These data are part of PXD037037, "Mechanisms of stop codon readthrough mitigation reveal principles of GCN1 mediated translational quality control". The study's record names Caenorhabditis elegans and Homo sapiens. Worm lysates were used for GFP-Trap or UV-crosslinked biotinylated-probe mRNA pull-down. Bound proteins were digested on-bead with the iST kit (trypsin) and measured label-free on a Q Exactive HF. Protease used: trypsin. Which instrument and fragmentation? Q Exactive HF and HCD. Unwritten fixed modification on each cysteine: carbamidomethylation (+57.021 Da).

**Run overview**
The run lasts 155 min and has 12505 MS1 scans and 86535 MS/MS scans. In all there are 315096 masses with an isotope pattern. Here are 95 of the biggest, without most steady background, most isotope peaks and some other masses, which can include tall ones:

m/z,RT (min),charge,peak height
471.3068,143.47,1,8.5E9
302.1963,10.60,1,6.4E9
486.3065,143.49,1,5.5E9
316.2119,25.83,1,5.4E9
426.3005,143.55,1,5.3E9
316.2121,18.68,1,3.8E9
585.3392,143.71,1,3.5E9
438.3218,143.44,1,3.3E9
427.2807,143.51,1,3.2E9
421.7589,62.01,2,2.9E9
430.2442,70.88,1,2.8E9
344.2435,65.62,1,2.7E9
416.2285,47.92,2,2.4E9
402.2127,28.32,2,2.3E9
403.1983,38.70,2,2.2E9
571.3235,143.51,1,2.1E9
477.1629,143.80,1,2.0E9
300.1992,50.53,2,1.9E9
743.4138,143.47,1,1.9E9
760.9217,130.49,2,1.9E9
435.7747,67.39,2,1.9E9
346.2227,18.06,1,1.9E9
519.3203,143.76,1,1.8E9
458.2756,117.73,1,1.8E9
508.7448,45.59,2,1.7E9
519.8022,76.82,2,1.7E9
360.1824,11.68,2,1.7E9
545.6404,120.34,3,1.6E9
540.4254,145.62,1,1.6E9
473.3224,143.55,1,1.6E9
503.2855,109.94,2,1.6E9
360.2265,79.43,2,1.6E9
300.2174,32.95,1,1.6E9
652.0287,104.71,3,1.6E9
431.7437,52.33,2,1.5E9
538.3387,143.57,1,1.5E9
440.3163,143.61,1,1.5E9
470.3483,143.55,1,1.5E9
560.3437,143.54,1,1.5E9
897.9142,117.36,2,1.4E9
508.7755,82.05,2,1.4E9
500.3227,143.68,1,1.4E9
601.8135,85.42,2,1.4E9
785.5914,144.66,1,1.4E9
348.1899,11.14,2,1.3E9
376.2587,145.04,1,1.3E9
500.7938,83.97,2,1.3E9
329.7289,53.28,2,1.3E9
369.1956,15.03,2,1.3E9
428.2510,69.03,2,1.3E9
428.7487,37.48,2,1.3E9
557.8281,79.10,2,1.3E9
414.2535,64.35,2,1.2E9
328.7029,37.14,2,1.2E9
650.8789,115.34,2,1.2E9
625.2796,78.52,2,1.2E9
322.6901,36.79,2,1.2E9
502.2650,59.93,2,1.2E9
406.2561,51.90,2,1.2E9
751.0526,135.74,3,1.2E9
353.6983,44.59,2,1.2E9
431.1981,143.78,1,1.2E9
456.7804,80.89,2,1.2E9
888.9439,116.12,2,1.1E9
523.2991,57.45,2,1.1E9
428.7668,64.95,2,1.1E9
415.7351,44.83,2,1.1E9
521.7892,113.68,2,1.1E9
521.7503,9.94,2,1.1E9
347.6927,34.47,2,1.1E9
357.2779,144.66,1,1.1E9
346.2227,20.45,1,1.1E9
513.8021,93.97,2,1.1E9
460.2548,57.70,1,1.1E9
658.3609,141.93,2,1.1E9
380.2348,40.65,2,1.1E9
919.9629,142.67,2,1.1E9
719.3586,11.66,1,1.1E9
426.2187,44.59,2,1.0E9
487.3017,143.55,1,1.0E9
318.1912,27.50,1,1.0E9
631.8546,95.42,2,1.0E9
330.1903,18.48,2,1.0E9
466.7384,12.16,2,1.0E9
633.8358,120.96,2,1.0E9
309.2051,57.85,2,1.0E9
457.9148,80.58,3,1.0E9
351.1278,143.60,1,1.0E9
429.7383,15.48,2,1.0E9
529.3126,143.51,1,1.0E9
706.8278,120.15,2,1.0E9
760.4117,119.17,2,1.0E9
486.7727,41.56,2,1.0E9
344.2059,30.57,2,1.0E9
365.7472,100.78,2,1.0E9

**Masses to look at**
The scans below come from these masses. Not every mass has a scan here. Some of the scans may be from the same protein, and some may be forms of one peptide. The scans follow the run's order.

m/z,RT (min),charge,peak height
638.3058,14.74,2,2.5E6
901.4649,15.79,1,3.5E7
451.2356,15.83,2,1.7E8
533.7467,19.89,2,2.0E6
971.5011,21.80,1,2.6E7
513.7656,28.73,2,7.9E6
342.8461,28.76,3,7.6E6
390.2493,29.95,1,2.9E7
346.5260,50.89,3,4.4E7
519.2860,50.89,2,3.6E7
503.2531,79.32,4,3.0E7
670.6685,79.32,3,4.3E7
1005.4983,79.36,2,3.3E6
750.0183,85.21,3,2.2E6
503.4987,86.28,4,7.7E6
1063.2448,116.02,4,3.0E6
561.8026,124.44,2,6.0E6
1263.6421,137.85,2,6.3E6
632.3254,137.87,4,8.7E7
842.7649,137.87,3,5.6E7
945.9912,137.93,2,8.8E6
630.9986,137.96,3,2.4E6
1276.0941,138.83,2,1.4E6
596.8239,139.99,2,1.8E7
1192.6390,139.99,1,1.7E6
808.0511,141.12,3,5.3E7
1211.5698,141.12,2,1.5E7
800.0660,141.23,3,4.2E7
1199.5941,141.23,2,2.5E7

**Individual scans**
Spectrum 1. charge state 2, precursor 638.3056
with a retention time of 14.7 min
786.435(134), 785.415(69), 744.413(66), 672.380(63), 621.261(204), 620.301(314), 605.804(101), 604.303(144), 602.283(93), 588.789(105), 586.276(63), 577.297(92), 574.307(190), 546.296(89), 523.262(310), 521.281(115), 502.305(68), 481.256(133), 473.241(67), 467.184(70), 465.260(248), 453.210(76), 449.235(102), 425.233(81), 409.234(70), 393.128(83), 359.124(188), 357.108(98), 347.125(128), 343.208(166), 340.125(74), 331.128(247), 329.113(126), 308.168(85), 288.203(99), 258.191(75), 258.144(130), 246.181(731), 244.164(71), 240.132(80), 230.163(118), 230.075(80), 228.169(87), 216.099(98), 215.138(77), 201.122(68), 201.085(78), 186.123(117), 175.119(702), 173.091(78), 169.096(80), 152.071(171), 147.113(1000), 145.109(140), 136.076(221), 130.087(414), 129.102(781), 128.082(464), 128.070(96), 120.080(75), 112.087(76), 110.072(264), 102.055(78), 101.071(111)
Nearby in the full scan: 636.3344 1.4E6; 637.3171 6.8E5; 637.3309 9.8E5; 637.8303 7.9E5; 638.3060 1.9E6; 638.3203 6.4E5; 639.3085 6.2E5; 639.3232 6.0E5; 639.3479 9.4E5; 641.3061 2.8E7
Match: none found

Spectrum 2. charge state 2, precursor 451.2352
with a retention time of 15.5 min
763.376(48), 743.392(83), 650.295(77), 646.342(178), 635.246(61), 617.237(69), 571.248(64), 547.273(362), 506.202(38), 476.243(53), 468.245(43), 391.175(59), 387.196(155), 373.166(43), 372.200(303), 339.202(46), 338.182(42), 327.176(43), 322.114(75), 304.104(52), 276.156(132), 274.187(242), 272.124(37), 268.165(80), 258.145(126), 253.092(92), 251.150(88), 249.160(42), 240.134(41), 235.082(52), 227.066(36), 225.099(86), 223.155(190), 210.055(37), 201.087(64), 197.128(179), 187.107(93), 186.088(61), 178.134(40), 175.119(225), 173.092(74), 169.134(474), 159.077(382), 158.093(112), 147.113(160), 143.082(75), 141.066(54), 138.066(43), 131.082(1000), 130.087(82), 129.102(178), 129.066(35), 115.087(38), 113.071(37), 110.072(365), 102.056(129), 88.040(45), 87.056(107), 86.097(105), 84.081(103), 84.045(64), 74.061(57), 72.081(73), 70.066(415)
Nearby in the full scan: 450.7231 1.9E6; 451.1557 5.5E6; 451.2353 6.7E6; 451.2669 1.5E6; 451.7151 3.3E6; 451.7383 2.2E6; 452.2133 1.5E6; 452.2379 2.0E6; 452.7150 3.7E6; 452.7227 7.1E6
Match: SAPVAAEEK (prob. 0.99)
Matched peaks:
- 70.066: immonium P
- 72.081: immonium V
- 84.045: immonium E-H2O
- 84.081: immonium K-NH3
- 102.056: immonium E
- 115.087: internal AA-CO
- 129.102: y1-H2O
- 130.087: y1-NH3
- 131.082: a2
- 141.066: b2-H2O
- 143.082: internal AA
- 147.113: y1
- 159.077: b2
- 169.134: internal PV-CO
- 173.092: internal AE-CO
- 197.128: internal PV
- 201.087: internal AE
- 258.145: y2-H2O
- 268.165: internal APV
- 272.124: internal AAE
- 276.156: y2
- 339.202: internal APVA
- 372.200: y7 2+
- 468.245: internal PVAAE
- 547.273: y5
- 646.342: y6
- 743.392: y7

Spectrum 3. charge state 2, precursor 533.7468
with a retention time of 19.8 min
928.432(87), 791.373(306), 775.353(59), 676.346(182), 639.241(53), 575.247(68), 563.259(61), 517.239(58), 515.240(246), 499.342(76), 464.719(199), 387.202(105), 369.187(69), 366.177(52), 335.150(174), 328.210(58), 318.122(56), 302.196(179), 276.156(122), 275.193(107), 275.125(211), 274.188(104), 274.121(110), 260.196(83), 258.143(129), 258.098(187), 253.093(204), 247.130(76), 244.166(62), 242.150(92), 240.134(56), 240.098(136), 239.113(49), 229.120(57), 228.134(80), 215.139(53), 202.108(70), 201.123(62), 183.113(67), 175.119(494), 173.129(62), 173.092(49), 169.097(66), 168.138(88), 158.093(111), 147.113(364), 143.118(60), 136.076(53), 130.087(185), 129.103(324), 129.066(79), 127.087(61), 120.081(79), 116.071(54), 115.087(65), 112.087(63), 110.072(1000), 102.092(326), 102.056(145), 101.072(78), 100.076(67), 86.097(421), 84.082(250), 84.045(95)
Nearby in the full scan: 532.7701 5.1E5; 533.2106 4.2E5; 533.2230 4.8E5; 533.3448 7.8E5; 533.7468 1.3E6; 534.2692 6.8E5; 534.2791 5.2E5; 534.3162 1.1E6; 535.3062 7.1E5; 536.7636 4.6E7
Match: LNTVM(+15.99)DSDR (prob. 0.90)
Matched peaks:
- 86.097: immonium L/I
- 112.087: immonium R-NH3
- 158.093: y1-NH3
- 175.119: y1
- 228.134: b2
- 639.241: y5
- 775.353: y7-CH4SO

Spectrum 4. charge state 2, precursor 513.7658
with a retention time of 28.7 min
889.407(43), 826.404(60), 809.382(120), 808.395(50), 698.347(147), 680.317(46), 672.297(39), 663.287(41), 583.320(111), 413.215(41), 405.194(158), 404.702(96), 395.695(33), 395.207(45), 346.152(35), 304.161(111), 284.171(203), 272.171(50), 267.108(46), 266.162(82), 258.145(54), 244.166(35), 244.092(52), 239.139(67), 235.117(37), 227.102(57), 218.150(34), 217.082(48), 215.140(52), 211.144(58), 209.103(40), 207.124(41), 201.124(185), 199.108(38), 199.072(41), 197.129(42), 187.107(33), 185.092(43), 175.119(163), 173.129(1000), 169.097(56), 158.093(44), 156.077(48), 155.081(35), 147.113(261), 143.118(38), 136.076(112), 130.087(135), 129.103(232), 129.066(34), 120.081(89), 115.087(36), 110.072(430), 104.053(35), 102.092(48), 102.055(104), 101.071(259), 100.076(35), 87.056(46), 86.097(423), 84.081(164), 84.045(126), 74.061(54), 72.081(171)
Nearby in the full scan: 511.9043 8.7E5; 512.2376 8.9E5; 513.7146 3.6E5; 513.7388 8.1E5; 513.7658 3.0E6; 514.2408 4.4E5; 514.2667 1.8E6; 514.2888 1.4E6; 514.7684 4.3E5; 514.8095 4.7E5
Match: SLQDGLEHK (prob. 0.99)
Matched peaks:
- 84.045: immonium E-H2O
- 84.081: immonium K-NH3
- 86.097: immonium L/I
- 101.071: immonium Q
- 102.055: immonium E
- 110.072: immonium H
- 129.103: y1-H2O
- 130.087: y1-NH3
- 147.113: y1
- 173.129: a2
- 201.124: b2
- 244.092: internal QD
- 266.162: y2-H2O
- 267.108: internal EH
- 284.171: y2
- 395.207: y3-H2O
- 404.702: y7-H2O 2+
- 405.194: y7-NH3 2+
- 413.215: y3
- 583.320: y5
- 698.347: y6
- 808.395: y7-H2O
- 809.382: y7-NH3
- 826.404: y7

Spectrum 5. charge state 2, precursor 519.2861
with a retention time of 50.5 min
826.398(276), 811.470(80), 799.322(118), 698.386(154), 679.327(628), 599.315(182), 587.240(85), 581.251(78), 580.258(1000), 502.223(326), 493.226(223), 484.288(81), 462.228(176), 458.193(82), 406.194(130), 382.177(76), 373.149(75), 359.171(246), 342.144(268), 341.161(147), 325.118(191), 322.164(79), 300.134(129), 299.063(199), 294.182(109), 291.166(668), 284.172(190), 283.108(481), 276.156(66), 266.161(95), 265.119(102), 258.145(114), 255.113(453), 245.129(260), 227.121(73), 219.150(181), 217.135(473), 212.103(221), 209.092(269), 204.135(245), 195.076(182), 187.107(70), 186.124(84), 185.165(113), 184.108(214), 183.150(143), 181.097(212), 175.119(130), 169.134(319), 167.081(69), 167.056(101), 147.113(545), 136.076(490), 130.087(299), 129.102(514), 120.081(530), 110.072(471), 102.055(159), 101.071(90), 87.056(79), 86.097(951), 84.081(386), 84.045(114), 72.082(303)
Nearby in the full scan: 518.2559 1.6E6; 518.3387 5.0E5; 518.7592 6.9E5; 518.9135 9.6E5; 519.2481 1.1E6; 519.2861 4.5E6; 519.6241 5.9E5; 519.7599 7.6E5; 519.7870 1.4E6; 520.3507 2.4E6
Match: EPIVDSLHK (prob. 0.99)
Matched peaks:
- 72.082: immonium V
- 84.045: immonium E-H2O
- 84.081: immonium K-NH3
- 86.097: immonium L/I
- 102.055: a1
- 110.072: immonium H
- 129.102: y1-H2O
- 130.087: y1-NH3
- 147.113: y1
- 209.092: b2-H2O
- 266.161: y2-H2O
- 284.172: y2
- 484.288: y4
- 599.315: y5
- 698.386: y6
- 811.470: y7

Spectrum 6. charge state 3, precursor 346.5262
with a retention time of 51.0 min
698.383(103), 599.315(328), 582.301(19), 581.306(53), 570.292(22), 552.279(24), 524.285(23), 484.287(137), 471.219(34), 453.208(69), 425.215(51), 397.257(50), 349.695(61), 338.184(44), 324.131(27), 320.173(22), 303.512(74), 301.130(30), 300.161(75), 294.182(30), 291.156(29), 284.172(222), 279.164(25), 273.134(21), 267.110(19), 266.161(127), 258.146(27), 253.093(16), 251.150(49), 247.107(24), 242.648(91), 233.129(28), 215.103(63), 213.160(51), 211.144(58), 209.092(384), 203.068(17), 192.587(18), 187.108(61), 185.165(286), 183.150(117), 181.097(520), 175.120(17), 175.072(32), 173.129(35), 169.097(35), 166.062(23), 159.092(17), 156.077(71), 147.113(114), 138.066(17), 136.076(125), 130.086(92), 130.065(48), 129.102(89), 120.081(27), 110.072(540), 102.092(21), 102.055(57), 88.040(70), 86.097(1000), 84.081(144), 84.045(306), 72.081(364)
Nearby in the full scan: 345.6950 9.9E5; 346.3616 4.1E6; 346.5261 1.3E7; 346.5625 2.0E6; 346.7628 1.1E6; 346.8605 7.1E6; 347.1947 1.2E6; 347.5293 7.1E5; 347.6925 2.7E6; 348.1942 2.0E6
The same neutral mass as scan 5, at another charge. The peaks in common include scan 5's y1, y2, y4, y5 and y6.
Match: EPIVDSLHK (prob. 0.99)
Matched peaks:
- 72.081: immonium V
- 84.045: immonium E-H2O
- 84.081: immonium K-NH3
- 86.097: immonium L/I
- 88.040: immonium D
- 102.055: a1
- 110.072: immonium H
- 129.102: y1-H2O
- 130.086: y1-NH3
- 147.113: y1
- 175.072: internal DS-CO
- 183.150: internal PI-CO
- 185.165: internal IV-CO
- 187.108: internal VD-CO
- 203.068: internal DS
- 209.092: b2-H2O
- 211.144: internal PI
- 213.160: internal IV
- 215.103: internal VD
- 242.648: y4 2+
- 251.150: internal LH
- 266.161: y2-H2O
- 284.172: y2
- 291.156: y5-H2O 2+
- 300.161: y5 2+
- 303.512: y8 3+
- 320.173: internal SLH-H2O
- 338.184: internal SLH
- 349.695: y6 2+
- 397.257: y3
- 453.208: internal DSLH
- 484.287: y4
- 581.306: y5-H2O
- 599.315: y5
- 698.383: y6

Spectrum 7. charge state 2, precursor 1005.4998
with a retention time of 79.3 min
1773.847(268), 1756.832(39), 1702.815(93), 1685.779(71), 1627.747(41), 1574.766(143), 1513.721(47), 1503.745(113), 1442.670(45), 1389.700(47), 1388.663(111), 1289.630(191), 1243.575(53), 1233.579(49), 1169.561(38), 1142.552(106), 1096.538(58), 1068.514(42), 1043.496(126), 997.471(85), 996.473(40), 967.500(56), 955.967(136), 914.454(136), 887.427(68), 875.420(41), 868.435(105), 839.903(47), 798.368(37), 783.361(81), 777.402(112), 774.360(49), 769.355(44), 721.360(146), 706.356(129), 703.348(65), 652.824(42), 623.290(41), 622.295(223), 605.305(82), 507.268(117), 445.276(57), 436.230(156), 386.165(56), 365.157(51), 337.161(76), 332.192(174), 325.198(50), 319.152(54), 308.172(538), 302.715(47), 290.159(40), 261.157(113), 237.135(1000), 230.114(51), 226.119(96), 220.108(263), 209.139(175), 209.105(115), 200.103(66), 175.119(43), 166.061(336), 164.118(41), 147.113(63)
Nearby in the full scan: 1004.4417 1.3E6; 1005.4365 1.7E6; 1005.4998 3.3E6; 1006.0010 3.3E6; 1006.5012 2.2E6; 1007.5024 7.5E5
Match: VHAQADVFVEHATCIANK (prob. 0.99)
Matched peaks:
- 147.113: y1
- 200.103: internal AQ
- 209.105: internal HA
- 209.139: a2
- 237.135: b2
- 261.157: y2
- 290.159: b3-H2O
- 308.172: b3
- 332.192: y3
- 337.161: internal HAQ
- 386.165: internal AQAD
- 436.230: b4
- 445.276: y4
- 507.268: b5
- 605.305: y5
- 622.295: b6
- 652.824: b12 2+
- 703.348: b13 2+
- 706.356: y6
- 721.360: b7
- 774.360: b14-H2O 2+
- 777.402: y7
- 783.361: b14 2+
- 839.903: b15 2+
- 868.435: b8
- 875.420: b16 2+
- 887.427: y16 2+
- 914.454: y8
- 955.967: y17 2+
- 967.500: b9
- 1043.496: y9
- 1096.538: b10
- 1142.552: y10
- 1289.630: y11
- 1388.663: b13-NH3
- 1503.745: y13
- 1574.766: y14
- 1685.779: y15-NH3
- 1702.815: y15
- 1756.832: y16-NH3
- 1773.847: y16

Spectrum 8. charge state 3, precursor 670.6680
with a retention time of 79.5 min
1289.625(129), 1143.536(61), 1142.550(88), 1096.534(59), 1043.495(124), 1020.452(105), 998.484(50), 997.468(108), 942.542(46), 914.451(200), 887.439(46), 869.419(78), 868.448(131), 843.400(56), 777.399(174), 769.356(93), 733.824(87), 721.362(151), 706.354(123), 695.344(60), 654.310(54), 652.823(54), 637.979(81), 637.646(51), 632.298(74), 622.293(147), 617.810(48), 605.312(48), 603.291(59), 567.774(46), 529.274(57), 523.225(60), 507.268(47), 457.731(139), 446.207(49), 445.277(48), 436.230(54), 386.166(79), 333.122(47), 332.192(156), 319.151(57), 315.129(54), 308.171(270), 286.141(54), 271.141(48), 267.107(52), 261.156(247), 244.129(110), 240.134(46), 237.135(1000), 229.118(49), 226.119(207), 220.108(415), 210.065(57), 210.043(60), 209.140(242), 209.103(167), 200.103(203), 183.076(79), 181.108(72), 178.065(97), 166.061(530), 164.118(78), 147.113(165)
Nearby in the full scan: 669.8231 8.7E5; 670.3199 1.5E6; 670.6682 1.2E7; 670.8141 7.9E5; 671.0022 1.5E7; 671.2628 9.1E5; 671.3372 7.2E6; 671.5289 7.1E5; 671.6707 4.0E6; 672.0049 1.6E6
Same neutral mass as scan 7, in a different charge state and at about the same time. Shared peaks include scan 7's y5, y6, y7, y8, y9, y10, y11 and y16 2+.
Match: VHAQADVFVEHATCIANK (prob. 0.99)
Matched peaks:
- 147.113: y1
- 181.108: internal HA-CO
- 200.103: internal AQ
- 209.103: internal HA
- 209.140: a2
- 229.118: internal VE
- 237.135: b2
- 244.129: y2-NH3
- 261.156: y2
- 267.107: internal EH
- 271.141: internal AQA
- 286.141: internal ADV
- 308.171: b3
- 315.129: internal QAD
- 332.192: y3
- 333.122: internal ATC
- 386.166: internal AQAD
- 436.230: b4
- 445.277: y4
- 446.207: internal ATCI
- 457.731: y8 2+
- 507.268: b5
- 605.312: y5
- 622.293: b6
- 637.646: y17 3+
- 637.979: y17 3+ isotope
- 652.823: b12 2+
- 706.354: y6
- 721.362: b7
- 777.399: y7
- 843.400: y15-NH3 2+
- 887.439: y16 2+
- 914.451: y8
- 1043.495: y9
- 1096.534: b10
- 1142.550: y10
- 1289.625: y11

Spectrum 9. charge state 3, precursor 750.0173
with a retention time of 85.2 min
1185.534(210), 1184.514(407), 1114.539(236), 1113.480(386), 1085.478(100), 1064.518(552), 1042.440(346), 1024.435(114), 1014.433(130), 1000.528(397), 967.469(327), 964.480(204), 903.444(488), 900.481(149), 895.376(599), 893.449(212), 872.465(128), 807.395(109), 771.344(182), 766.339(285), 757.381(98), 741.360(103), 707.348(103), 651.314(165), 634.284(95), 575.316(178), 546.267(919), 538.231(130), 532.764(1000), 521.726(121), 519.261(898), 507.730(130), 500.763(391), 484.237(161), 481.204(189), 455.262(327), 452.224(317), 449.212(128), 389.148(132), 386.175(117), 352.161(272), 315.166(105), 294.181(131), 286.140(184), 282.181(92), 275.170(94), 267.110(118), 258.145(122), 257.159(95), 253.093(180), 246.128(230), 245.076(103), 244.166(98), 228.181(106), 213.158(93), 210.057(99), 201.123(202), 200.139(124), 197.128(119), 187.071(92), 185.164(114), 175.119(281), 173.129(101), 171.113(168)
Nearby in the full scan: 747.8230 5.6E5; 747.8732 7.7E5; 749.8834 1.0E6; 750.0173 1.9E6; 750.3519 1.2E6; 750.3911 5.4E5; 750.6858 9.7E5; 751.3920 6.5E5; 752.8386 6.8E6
Match: VDHEGLDEFAAPPVHDPM(+15.99)QK (prob. 0.99)
Matched peaks:
- 171.113: internal GL
- 187.071: internal EG
- 197.128: internal PV
- 245.076: internal DE
- 253.093: internal DH
- 257.159: y2-H2O
- 258.145: y2-NH3
- 267.110: internal HE
- 275.170: y2
- 286.140: internal GLD
- 294.181: internal PPV
- 352.161: b3
- 386.175: y6 2+
- 449.212: internal PVHD
- 455.262: y4-CH4SO
- 481.204: b4
- 484.237: y8 2+
- 500.763: y9-CH4SO 2+
- 519.261: y4
- 521.726: b9 2+
- 532.764: y9 2+
- 538.231: b5
- 546.267: internal PPVHD
- 634.284: y5
- 651.314: b6
- 707.348: y6-CH4SO
- 766.339: b7
- 771.344: y6
- 895.376: b8
- 967.469: y8
- 1024.435: b9-H2O
- 1042.440: b9
- 1064.518: y9
- 1113.480: b10
- 1184.514: b11

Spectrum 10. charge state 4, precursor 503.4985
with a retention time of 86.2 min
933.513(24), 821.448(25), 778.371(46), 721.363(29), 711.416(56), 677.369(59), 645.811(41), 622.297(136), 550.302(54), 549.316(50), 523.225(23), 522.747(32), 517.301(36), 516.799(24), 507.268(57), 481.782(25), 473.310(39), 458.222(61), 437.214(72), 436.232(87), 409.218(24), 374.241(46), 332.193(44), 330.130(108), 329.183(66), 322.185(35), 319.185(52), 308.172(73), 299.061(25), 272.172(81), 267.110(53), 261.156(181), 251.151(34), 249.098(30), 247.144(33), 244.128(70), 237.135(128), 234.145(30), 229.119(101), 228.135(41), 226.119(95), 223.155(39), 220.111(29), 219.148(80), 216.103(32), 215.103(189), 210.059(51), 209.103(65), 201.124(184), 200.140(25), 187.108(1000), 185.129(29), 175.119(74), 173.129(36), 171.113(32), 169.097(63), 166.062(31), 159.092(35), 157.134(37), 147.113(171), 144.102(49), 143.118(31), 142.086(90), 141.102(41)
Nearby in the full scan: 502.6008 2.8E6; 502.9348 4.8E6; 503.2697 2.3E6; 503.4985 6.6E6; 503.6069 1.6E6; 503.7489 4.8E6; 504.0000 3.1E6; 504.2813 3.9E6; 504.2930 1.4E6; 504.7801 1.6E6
Match: not identified

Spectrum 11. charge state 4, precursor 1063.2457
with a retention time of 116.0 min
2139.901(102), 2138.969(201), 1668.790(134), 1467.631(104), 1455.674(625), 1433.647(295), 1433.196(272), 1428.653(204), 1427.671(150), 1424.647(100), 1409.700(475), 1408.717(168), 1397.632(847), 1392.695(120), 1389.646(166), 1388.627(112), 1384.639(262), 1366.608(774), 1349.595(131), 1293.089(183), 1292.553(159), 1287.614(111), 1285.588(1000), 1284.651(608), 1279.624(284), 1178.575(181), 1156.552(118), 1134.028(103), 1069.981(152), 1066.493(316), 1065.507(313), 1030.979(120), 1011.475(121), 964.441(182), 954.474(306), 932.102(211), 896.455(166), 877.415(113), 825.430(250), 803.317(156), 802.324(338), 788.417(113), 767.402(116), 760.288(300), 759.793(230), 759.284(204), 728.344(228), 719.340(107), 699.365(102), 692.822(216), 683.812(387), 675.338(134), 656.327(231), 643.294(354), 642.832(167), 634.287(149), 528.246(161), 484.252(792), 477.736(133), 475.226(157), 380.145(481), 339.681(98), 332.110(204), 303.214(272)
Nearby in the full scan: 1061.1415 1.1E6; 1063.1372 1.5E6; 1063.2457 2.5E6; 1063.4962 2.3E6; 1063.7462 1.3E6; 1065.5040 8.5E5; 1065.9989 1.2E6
Match: REPTPPFETDDVAPLSDDKPQFGNQTPEEDETTFDRK selected as M+1 (prob. 0.90)
Matched peaks:
- 303.214: y2
- 332.110: internal TDD
- 339.681: b6 2+
- 477.736: b8 2+
- 484.252: b4
- 634.287: b11-H2O 2+
- 643.294: b11 2+
- 656.327: internal PLSDDK
- 683.812: y11 2+
- 692.822: b12 2+
- 719.340: b13-H2O 2+
- 728.344: b13 2+
- 767.402: y6
- 825.430: b7
- 896.455: y7
- 932.102: y24 3+
- 954.474: b8
- 1011.475: y8
- 1069.981: y18 2+
- 1134.028: y19 2+
- 1285.588: b11
- 1292.553: y22 2+
- 1349.595: y11-NH3
- 1366.608: y11
- 1384.639: b12
- 1388.627: y24-H2O 2+
- 1397.632: y24 2+
- 1424.647: y25-NH3 2+
- 1427.671: a13
- 1433.196: b26-H2O 2+
- 1433.647: b26-NH3 2+
- 1455.674: b13
- 1467.631: y12
- 2138.969: y18

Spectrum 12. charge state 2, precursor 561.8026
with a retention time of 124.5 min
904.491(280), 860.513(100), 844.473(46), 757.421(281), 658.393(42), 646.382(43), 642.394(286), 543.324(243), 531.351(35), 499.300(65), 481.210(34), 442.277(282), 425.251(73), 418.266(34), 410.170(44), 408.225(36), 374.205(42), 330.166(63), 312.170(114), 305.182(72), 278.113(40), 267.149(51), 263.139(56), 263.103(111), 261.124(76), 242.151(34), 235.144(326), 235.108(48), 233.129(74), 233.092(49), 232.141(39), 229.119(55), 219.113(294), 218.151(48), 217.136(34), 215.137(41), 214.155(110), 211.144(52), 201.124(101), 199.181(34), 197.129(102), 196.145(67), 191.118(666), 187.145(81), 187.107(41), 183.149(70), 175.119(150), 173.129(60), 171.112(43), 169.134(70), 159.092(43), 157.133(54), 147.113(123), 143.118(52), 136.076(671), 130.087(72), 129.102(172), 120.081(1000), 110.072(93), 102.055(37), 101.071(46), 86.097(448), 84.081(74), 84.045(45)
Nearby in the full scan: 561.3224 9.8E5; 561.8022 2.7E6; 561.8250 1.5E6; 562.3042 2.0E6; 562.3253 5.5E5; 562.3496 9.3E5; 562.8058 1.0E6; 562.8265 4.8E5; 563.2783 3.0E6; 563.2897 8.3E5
Match: AFFDVTPLGR (prob. 0.50); alternatively AFFDVTPIGR (prob. 0.50)
These differ only by I and L, which have the same mass.
Matched peaks for the leading candidate:
- 86.097: immonium L/I
- 120.081: immonium F
- 143.118: internal LG-CO
- 171.112: internal LG
- 173.129: internal VT-CO
- 175.119: y1
- 183.149: internal PL-CO
- 191.118: a2
- 201.124: internal VT
- 211.144: internal PL
- 219.113: b2
- 232.141: y2
- 235.108: internal FD-CO
- 263.103: internal FD
- 410.170: internal FFD
- 425.251: y4-NH3
- 442.277: y4
- 481.210: b4
- 543.324: y5
- 642.394: y6
- 757.421: y7
- 904.491: y8

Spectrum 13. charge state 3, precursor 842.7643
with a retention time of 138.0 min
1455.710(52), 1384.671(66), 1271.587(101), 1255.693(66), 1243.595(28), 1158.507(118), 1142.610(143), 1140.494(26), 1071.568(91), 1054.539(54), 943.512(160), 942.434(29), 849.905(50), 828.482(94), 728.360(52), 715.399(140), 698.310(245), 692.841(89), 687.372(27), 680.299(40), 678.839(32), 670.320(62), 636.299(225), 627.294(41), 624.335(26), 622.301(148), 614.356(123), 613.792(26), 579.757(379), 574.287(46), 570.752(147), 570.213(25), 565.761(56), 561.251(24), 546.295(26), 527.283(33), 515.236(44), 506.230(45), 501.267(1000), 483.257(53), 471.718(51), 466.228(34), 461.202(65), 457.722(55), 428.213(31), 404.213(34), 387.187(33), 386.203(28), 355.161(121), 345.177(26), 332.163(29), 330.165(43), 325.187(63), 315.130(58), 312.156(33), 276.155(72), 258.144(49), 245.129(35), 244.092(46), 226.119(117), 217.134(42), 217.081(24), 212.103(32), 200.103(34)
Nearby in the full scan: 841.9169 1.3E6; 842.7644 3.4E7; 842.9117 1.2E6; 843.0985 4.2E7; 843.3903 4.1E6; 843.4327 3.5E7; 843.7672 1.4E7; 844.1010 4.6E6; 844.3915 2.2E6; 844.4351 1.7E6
Match: KTDSEHPFSEILAQDLTLPQEK (prob. 0.99)
Matched peaks:
- 200.103: internal AQ
- 217.081: internal TD
- 217.134: internal PF-CO
- 226.119: internal PQ
- 244.092: internal QD
- 245.129: internal PF
- 258.144: y2-H2O
- 276.155: y2
- 312.156: internal SEI-H2O
- 315.130: internal AQD
- 330.165: internal SEI
- 332.163: internal PFS
- 345.177: b3
- 355.161: internal PQE
- 386.203: y3-H2O
- 387.187: y3-NH3
- 404.213: y3
- 428.213: internal LAQD
- 461.202: internal PFSE
- 471.718: b8 2+
- 483.257: y4-H2O
- 501.267: y4
- 506.230: b9-H2O 2+
- 515.236: b9 2+
- 527.283: y9-H2O 2+
- 561.251: b5
- 570.752: b10-H2O 2+
- 574.287: internal PFSEI
- 579.757: b10 2+
- 614.356: y5
- 627.294: b11-H2O 2+
- 636.299: b11 2+
- 670.320: a6
- 680.299: b6-H2O
- 687.372: internal PFSEIL
- 692.841: b12 2+
- 698.310: b6
- 715.399: y6
- 728.360: b13 2+
- 828.482: y7
- 849.905: b15 2+
- 942.434: b8
- 943.512: y8
- 1054.539: y9-NH3
- 1071.568: y9
- 1140.494: b10-H2O
- 1142.610: y10
- 1158.507: b10
- 1243.595: a11
- 1255.693: y11
- 1271.587: b11
- 1384.671: b12
- 1455.710: b13

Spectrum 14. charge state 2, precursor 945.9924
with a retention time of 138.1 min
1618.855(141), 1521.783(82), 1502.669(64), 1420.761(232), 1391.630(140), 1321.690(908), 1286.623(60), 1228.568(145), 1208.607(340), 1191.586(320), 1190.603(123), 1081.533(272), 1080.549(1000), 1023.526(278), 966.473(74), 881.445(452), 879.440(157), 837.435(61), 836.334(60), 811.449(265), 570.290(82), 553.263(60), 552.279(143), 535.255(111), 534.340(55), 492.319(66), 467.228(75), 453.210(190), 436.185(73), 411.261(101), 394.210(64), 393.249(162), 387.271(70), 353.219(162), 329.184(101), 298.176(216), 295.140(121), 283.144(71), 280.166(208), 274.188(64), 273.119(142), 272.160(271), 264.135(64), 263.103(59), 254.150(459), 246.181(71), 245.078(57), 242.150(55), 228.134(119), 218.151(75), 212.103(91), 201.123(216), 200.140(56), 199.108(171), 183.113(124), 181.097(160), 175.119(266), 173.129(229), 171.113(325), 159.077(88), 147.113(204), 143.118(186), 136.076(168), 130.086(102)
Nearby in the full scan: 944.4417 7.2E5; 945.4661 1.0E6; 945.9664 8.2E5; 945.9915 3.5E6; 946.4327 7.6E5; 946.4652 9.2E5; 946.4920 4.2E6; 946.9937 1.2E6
Match: SANPTVLQGPDNYFLVR (prob. 0.99)
Matched peaks:
- 136.076: immonium Y
- 159.077: b2
- 171.113: internal PT-CO
- 173.129: internal TV-CO
- 175.119: y1
- 181.097: internal PT-H2O
- 183.113: internal TV-H2O
- 199.108: internal PT
- 201.123: internal TV
- 212.103: internal NP
- 242.150: internal LQ
- 273.119: b3
- 274.188: y2
- 280.166: internal PTV-H2O
- 298.176: internal PTV
- 387.271: y3
- 411.261: internal PTVL
- 453.210: b5-H2O
- 534.340: y4
- 552.279: b6-H2O
- 553.263: b6-NH3
- 570.290: b6
- 811.449: y6
- 1023.526: y8
- 1190.603: y10-H2O
- 1191.586: y10-NH3
- 1208.607: y10
- 1321.690: y11
- 1420.761: y12
- 1618.855: y14

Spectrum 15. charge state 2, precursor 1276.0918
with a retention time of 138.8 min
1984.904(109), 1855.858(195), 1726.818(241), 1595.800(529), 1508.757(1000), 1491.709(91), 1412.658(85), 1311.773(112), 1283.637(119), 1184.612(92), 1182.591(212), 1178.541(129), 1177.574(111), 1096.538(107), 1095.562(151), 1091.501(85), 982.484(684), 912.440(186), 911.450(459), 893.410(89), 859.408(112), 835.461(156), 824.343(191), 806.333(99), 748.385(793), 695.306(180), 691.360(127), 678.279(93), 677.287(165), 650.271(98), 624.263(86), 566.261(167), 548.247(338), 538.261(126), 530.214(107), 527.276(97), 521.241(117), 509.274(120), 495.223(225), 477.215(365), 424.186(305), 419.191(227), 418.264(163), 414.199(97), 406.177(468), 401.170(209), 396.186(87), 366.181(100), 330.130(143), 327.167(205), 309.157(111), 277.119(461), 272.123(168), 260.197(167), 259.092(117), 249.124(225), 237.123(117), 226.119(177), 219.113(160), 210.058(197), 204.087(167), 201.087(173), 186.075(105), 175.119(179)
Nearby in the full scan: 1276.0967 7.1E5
Match: EFFAAEEMSPQTSIAYGGTDSAIK selected as M+1 (prob. 0.99)
Matched peaks:
- 201.087: internal AE
- 219.113: internal FA
- 226.119: internal PQ
- 249.124: a2
- 259.092: internal EE
- 260.197: y2
- 272.123: internal AAE
- 277.119: b2
- 309.157: internal PQT-H2O
- 327.167: internal PQT
- 330.130: internal AEE
- 366.181: internal FFA
- 396.186: a3
- 406.177: b3-H2O
- 414.199: internal SPQT
- 418.264: y4
- 419.191: internal FAAE
- 424.186: b3
- 477.215: b4-H2O
- 495.223: b4
- 538.261: a5
- 548.247: b5-H2O
- 566.261: b5
- 677.287: b6-H2O
- 691.360: y7
- 695.306: b6
- 748.385: y8
- 806.333: b7-H2O
- 824.343: b7
- 911.450: y9
- 982.484: y10
- 1095.562: y11
- 1182.591: y12
- 1283.637: y13
- 1491.709: y15-NH3
- 1508.757: y15
- 1595.800: y16
- 1726.818: y17
- 1855.858: y18
- 1984.904: y19

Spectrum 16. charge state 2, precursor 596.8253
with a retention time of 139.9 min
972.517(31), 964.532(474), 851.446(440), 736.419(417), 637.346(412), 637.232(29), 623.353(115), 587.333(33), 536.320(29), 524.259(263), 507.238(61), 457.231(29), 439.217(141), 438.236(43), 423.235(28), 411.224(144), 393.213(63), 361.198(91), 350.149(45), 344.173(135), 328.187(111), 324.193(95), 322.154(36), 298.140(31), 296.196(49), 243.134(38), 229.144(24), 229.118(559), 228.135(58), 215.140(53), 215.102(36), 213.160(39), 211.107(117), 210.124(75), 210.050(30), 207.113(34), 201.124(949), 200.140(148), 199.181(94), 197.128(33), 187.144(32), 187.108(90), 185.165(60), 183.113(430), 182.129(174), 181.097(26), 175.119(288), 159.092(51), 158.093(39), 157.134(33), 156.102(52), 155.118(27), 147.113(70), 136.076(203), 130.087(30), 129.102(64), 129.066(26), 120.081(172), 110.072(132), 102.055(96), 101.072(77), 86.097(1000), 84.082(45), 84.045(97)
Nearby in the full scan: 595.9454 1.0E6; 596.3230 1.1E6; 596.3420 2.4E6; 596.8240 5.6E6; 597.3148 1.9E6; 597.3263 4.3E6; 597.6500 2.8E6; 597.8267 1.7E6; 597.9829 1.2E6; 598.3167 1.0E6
Match: EVLDVIYWR (prob. 0.99)
Matched peaks:
- 84.045: immonium E-H2O
- 86.097: immonium L/I
- 102.055: a1
- 136.076: immonium Y
- 158.093: y1-NH3
- 159.092: immonium W
- 175.119: y1
- 185.165: internal VL-CO
- 187.108: internal DV-CO
- 201.124: a2
- 211.107: b2-H2O
- 213.160: internal VL
- 215.102: internal DV
- 229.118: b2
- 322.154: internal YW-CO
- 324.193: b3-H2O
- 328.187: internal VLD
- 344.173: y2-NH3
- 350.149: internal YW
- 361.198: y2
- 439.217: b4-H2O
- 457.231: b4
- 507.238: y3-NH3
- 524.259: y3
- 637.346: y4
- 736.419: y5
- 851.446: y6
- 964.532: y7

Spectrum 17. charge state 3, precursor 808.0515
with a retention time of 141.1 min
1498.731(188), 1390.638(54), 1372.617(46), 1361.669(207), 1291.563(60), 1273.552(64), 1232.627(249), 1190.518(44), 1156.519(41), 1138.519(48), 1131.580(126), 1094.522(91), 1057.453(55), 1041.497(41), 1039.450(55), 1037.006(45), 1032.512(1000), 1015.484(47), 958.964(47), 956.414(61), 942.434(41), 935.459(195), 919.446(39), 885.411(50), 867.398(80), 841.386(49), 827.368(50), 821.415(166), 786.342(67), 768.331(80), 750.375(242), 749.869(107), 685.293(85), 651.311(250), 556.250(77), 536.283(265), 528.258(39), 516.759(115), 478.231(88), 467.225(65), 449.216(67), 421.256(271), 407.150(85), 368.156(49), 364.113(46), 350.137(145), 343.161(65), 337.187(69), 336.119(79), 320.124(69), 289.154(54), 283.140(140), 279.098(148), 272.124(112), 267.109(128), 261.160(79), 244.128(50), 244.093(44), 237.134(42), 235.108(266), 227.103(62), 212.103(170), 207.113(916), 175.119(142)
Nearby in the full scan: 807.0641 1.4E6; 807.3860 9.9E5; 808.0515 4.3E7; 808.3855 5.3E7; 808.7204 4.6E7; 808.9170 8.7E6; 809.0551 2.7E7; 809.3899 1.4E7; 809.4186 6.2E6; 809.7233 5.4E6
Match: AYDGVGDFVHETVPNAVDDFVR (prob. 0.99)
Matched peaks:
- 175.119: y1
- 207.113: a2
- 212.103: internal PN
- 235.108: b2
- 237.134: internal VH
- 267.109: internal HE
- 272.124: internal DGV
- 279.098: internal YD
- 283.140: internal PNA
- 320.124: internal GDF
- 336.119: internal YDG
- 350.137: b3
- 368.156: internal HET
- 421.256: y3
- 467.225: internal VHET
- 516.759: y9 2+
- 536.283: y4
- 651.311: y5
- 749.869: y13 2+
- 750.375: y6
- 821.415: y7
- 935.459: y8
- 958.964: y17 2+
- 1015.484: y9-NH3
- 1032.512: y9
- 1037.006: y19 2+
- 1094.522: y20 2+
- 1131.580: y10
- 1190.518: b11
- 1232.627: y11
- 1273.552: b12-H2O
- 1291.563: b12
- 1361.669: y12
- 1372.617: b13-H2O
- 1390.638: b13
- 1498.731: y13

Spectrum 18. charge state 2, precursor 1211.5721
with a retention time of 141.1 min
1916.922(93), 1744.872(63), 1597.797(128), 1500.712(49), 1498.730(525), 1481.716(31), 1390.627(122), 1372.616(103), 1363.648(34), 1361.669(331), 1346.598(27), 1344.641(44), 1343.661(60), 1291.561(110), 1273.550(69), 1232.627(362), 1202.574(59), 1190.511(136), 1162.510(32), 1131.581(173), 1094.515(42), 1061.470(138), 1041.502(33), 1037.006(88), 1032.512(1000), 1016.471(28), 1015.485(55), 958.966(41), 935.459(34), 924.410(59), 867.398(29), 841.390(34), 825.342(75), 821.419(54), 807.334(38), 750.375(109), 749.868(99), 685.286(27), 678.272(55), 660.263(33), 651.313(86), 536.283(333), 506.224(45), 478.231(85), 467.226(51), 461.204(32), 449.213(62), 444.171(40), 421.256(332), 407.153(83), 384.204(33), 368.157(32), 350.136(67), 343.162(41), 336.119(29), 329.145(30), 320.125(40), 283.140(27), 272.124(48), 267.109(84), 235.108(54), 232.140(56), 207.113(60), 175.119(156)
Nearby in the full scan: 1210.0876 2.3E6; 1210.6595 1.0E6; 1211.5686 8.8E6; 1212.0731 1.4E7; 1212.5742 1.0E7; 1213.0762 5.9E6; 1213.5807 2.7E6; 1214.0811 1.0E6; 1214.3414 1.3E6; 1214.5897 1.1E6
The same neutral mass as scan 17, at another charge and at about the same time. Shared peaks include that scan's y10, y11, y12, y13, y13 2+, y17 2+, y19 2+ and y20 2+.
Match: AYDGVGDFVHETVPNAVDDFVR (prob. 0.99)
Matched peaks:
- 175.119: y1
- 207.113: a2
- 235.108: b2
- 267.109: internal HE
- 272.124: internal DGV
- 283.140: internal PNA
- 320.125: internal GDF
- 329.145: internal DGVG
- 336.119: internal YDG
- 350.136: b3
- 368.157: internal HET
- 384.204: internal FVH
- 407.153: b4
- 421.256: y3
- 467.226: internal VHET
- 478.231: a5
- 506.224: b5
- 536.283: y4
- 651.313: y5
- 660.263: b7-H2O
- 678.272: b7
- 749.868: y13 2+
- 750.375: y6
- 807.334: b8-H2O
- 821.419: y7
- 825.342: b8
- 924.410: b9
- 935.459: y8
- 958.966: y17 2+
- 1015.485: y9-NH3
- 1032.512: y9
- 1037.006: y19 2+
- 1061.470: b10
- 1094.515: y20 2+
- 1131.581: y10
- 1162.510: a11
- 1190.511: b11
- 1202.574: parent-H2O 2+
- 1232.627: y11
- 1273.550: b12-H2O
- 1291.561: b12
- 1343.661: y12-H2O
- 1344.641: y12-NH3
- 1361.669: y12
- 1372.616: b13-H2O
- 1390.627: b13
- 1481.716: y13-NH3
- 1498.730: y13
- 1597.797: y14
- 1744.872: y15
- 1916.922: y17

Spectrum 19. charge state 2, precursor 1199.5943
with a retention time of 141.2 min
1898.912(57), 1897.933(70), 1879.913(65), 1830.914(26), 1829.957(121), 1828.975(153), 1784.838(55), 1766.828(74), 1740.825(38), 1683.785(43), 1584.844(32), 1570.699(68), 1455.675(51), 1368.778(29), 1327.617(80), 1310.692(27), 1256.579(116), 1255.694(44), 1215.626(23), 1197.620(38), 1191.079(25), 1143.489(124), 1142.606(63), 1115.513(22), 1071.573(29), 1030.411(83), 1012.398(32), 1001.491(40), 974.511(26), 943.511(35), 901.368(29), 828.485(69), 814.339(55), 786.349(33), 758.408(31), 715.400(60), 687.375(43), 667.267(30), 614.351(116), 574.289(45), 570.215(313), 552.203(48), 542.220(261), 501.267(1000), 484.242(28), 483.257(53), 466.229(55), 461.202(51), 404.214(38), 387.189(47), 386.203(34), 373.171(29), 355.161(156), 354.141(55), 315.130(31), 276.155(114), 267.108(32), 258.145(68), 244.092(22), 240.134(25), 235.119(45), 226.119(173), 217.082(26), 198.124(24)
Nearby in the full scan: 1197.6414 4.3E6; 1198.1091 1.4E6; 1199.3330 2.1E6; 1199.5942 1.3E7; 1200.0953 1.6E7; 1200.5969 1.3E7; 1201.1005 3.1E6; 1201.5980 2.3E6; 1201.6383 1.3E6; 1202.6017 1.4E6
Compared with scan 13, the neutral mass is about 128.10 Da lighter. Recurring here: scan 13's y4, y5, y6, y7, y8, y9, y10 and y11. Moved by the same mass: that scan's b3 to 217.082 (b2 here), b6 to 570.215 (b5 here), b8 to 814.339 (b7 here), b10 to 1030.411 (b9 here), b11 to 1143.489 (b10 here).
Match: TDSEHPFSEILAQDLTLPQEK (prob. 0.99)
Matched peaks:
- 198.124: internal PQ-CO
- 217.082: b2
- 226.119: internal PQ
- 235.119: internal HP
- 244.092: internal QD
- 258.145: y2-H2O
- 267.108: internal EH
- 276.155: y2
- 315.130: internal AQD
- 354.141: internal SEH
- 355.161: internal PQE
- 386.203: y3-H2O
- 387.189: y3-NH3
- 404.214: y3
- 461.202: internal PFSE
- 483.257: y4-H2O
- 484.242: y4-NH3
- 501.267: y4
- 542.220: a5
- 552.203: b5-H2O
- 570.215: b5
- 574.289: internal PFSEI
- 614.351: y5
- 667.267: b6
- 687.375: internal PFSEIL
- 715.400: y6
- 814.339: b7
- 828.485: y7
- 901.368: b8
- 943.511: y8
- 974.511: y17-H2O 2+
- 1012.398: b9-H2O
- 1030.411: b9
- 1071.573: y9
- 1142.606: y10
- 1143.489: b10
- 1191.079: parent-NH3 2+
- 1255.694: y11
- 1256.579: b11
- 1327.617: b12
- 1368.778: y12
- 1455.675: b13
- 1570.699: b14
- 1584.844: y14
- 1683.785: b15
- 1766.828: b16-H2O
- 1784.838: b16
- 1828.975: y16
- 1879.913: b17-H2O
- 1897.933: b17

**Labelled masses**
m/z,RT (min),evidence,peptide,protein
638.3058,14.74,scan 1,unknown,-
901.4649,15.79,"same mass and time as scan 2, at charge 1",SAPVAAEEK,ret-1
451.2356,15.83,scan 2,SAPVAAEEK,ret-1
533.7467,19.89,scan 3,LNTVM(+15.99)DSDR,mrp-2
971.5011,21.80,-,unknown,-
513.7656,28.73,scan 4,SLQDGLEHK,mrp-2
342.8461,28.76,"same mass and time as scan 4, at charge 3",SLQDGLEHK,mrp-2
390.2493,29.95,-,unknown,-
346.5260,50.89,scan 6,EPIVDSLHK,ret-1
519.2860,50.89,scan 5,EPIVDSLHK,ret-1
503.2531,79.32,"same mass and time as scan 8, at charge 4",VHAQADVFVEHATCIANK,ret-1
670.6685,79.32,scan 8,VHAQADVFVEHATCIANK,ret-1
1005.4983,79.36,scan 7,VHAQADVFVEHATCIANK,ret-1
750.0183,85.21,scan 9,VDHEGLDEFAAPPVHDPM(+15.99)QK,ret-1
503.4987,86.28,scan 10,unknown,-
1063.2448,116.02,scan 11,REPTPPFETDDVAPLSDDKPQFGNQTPEEDETTFDRK selected as M+1,ret-1
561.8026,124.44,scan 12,AFFDVTPLGR (I or L uncertain),mrp-2
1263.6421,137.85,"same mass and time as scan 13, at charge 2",KTDSEHPFSEILAQDLTLPQEK,ret-1
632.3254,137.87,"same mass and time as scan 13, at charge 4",KTDSEHPFSEILAQDLTLPQEK,ret-1
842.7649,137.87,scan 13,KTDSEHPFSEILAQDLTLPQEK,ret-1
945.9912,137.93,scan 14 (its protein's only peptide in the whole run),SANPTVLQGPDNYFLVR,tag-340 (rests on one peptide)
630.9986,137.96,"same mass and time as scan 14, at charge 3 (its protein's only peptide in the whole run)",SANPTVLQGPDNYFLVR,tag-340 (rests on one peptide)
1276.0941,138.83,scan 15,EFFAAEEMSPQTSIAYGGTDSAIK selected as M+1,a variant or close relative of mrp-2
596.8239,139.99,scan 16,EVLDVIYWR,a variant or close relative of ret-1
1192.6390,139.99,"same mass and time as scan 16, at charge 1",EVLDVIYWR,a variant or close relative of ret-1
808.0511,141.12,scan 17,AYDGVGDFVHETVPNAVDDFVR,ret-1
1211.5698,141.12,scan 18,AYDGVGDFVHETVPNAVDDFVR,ret-1
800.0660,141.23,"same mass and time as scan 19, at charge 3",TDSEHPFSEILAQDLTLPQEK,ret-1
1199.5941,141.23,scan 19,TDSEHPFSEILAQDLTLPQEK,ret-1

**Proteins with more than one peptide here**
- Scans 2, 5, 6, 7, 8, 9, 11, 13, 16, 17, 18 and 19: 9 peptides of Reticulon-like protein (ret-1, G5EDI2) or of its close relatives.
- Scans 3, 4, 12 and 15: 4 peptides of ABC-type glutathione-S-conjugate transporter (mrp-2, Q20943) or of its close relatives.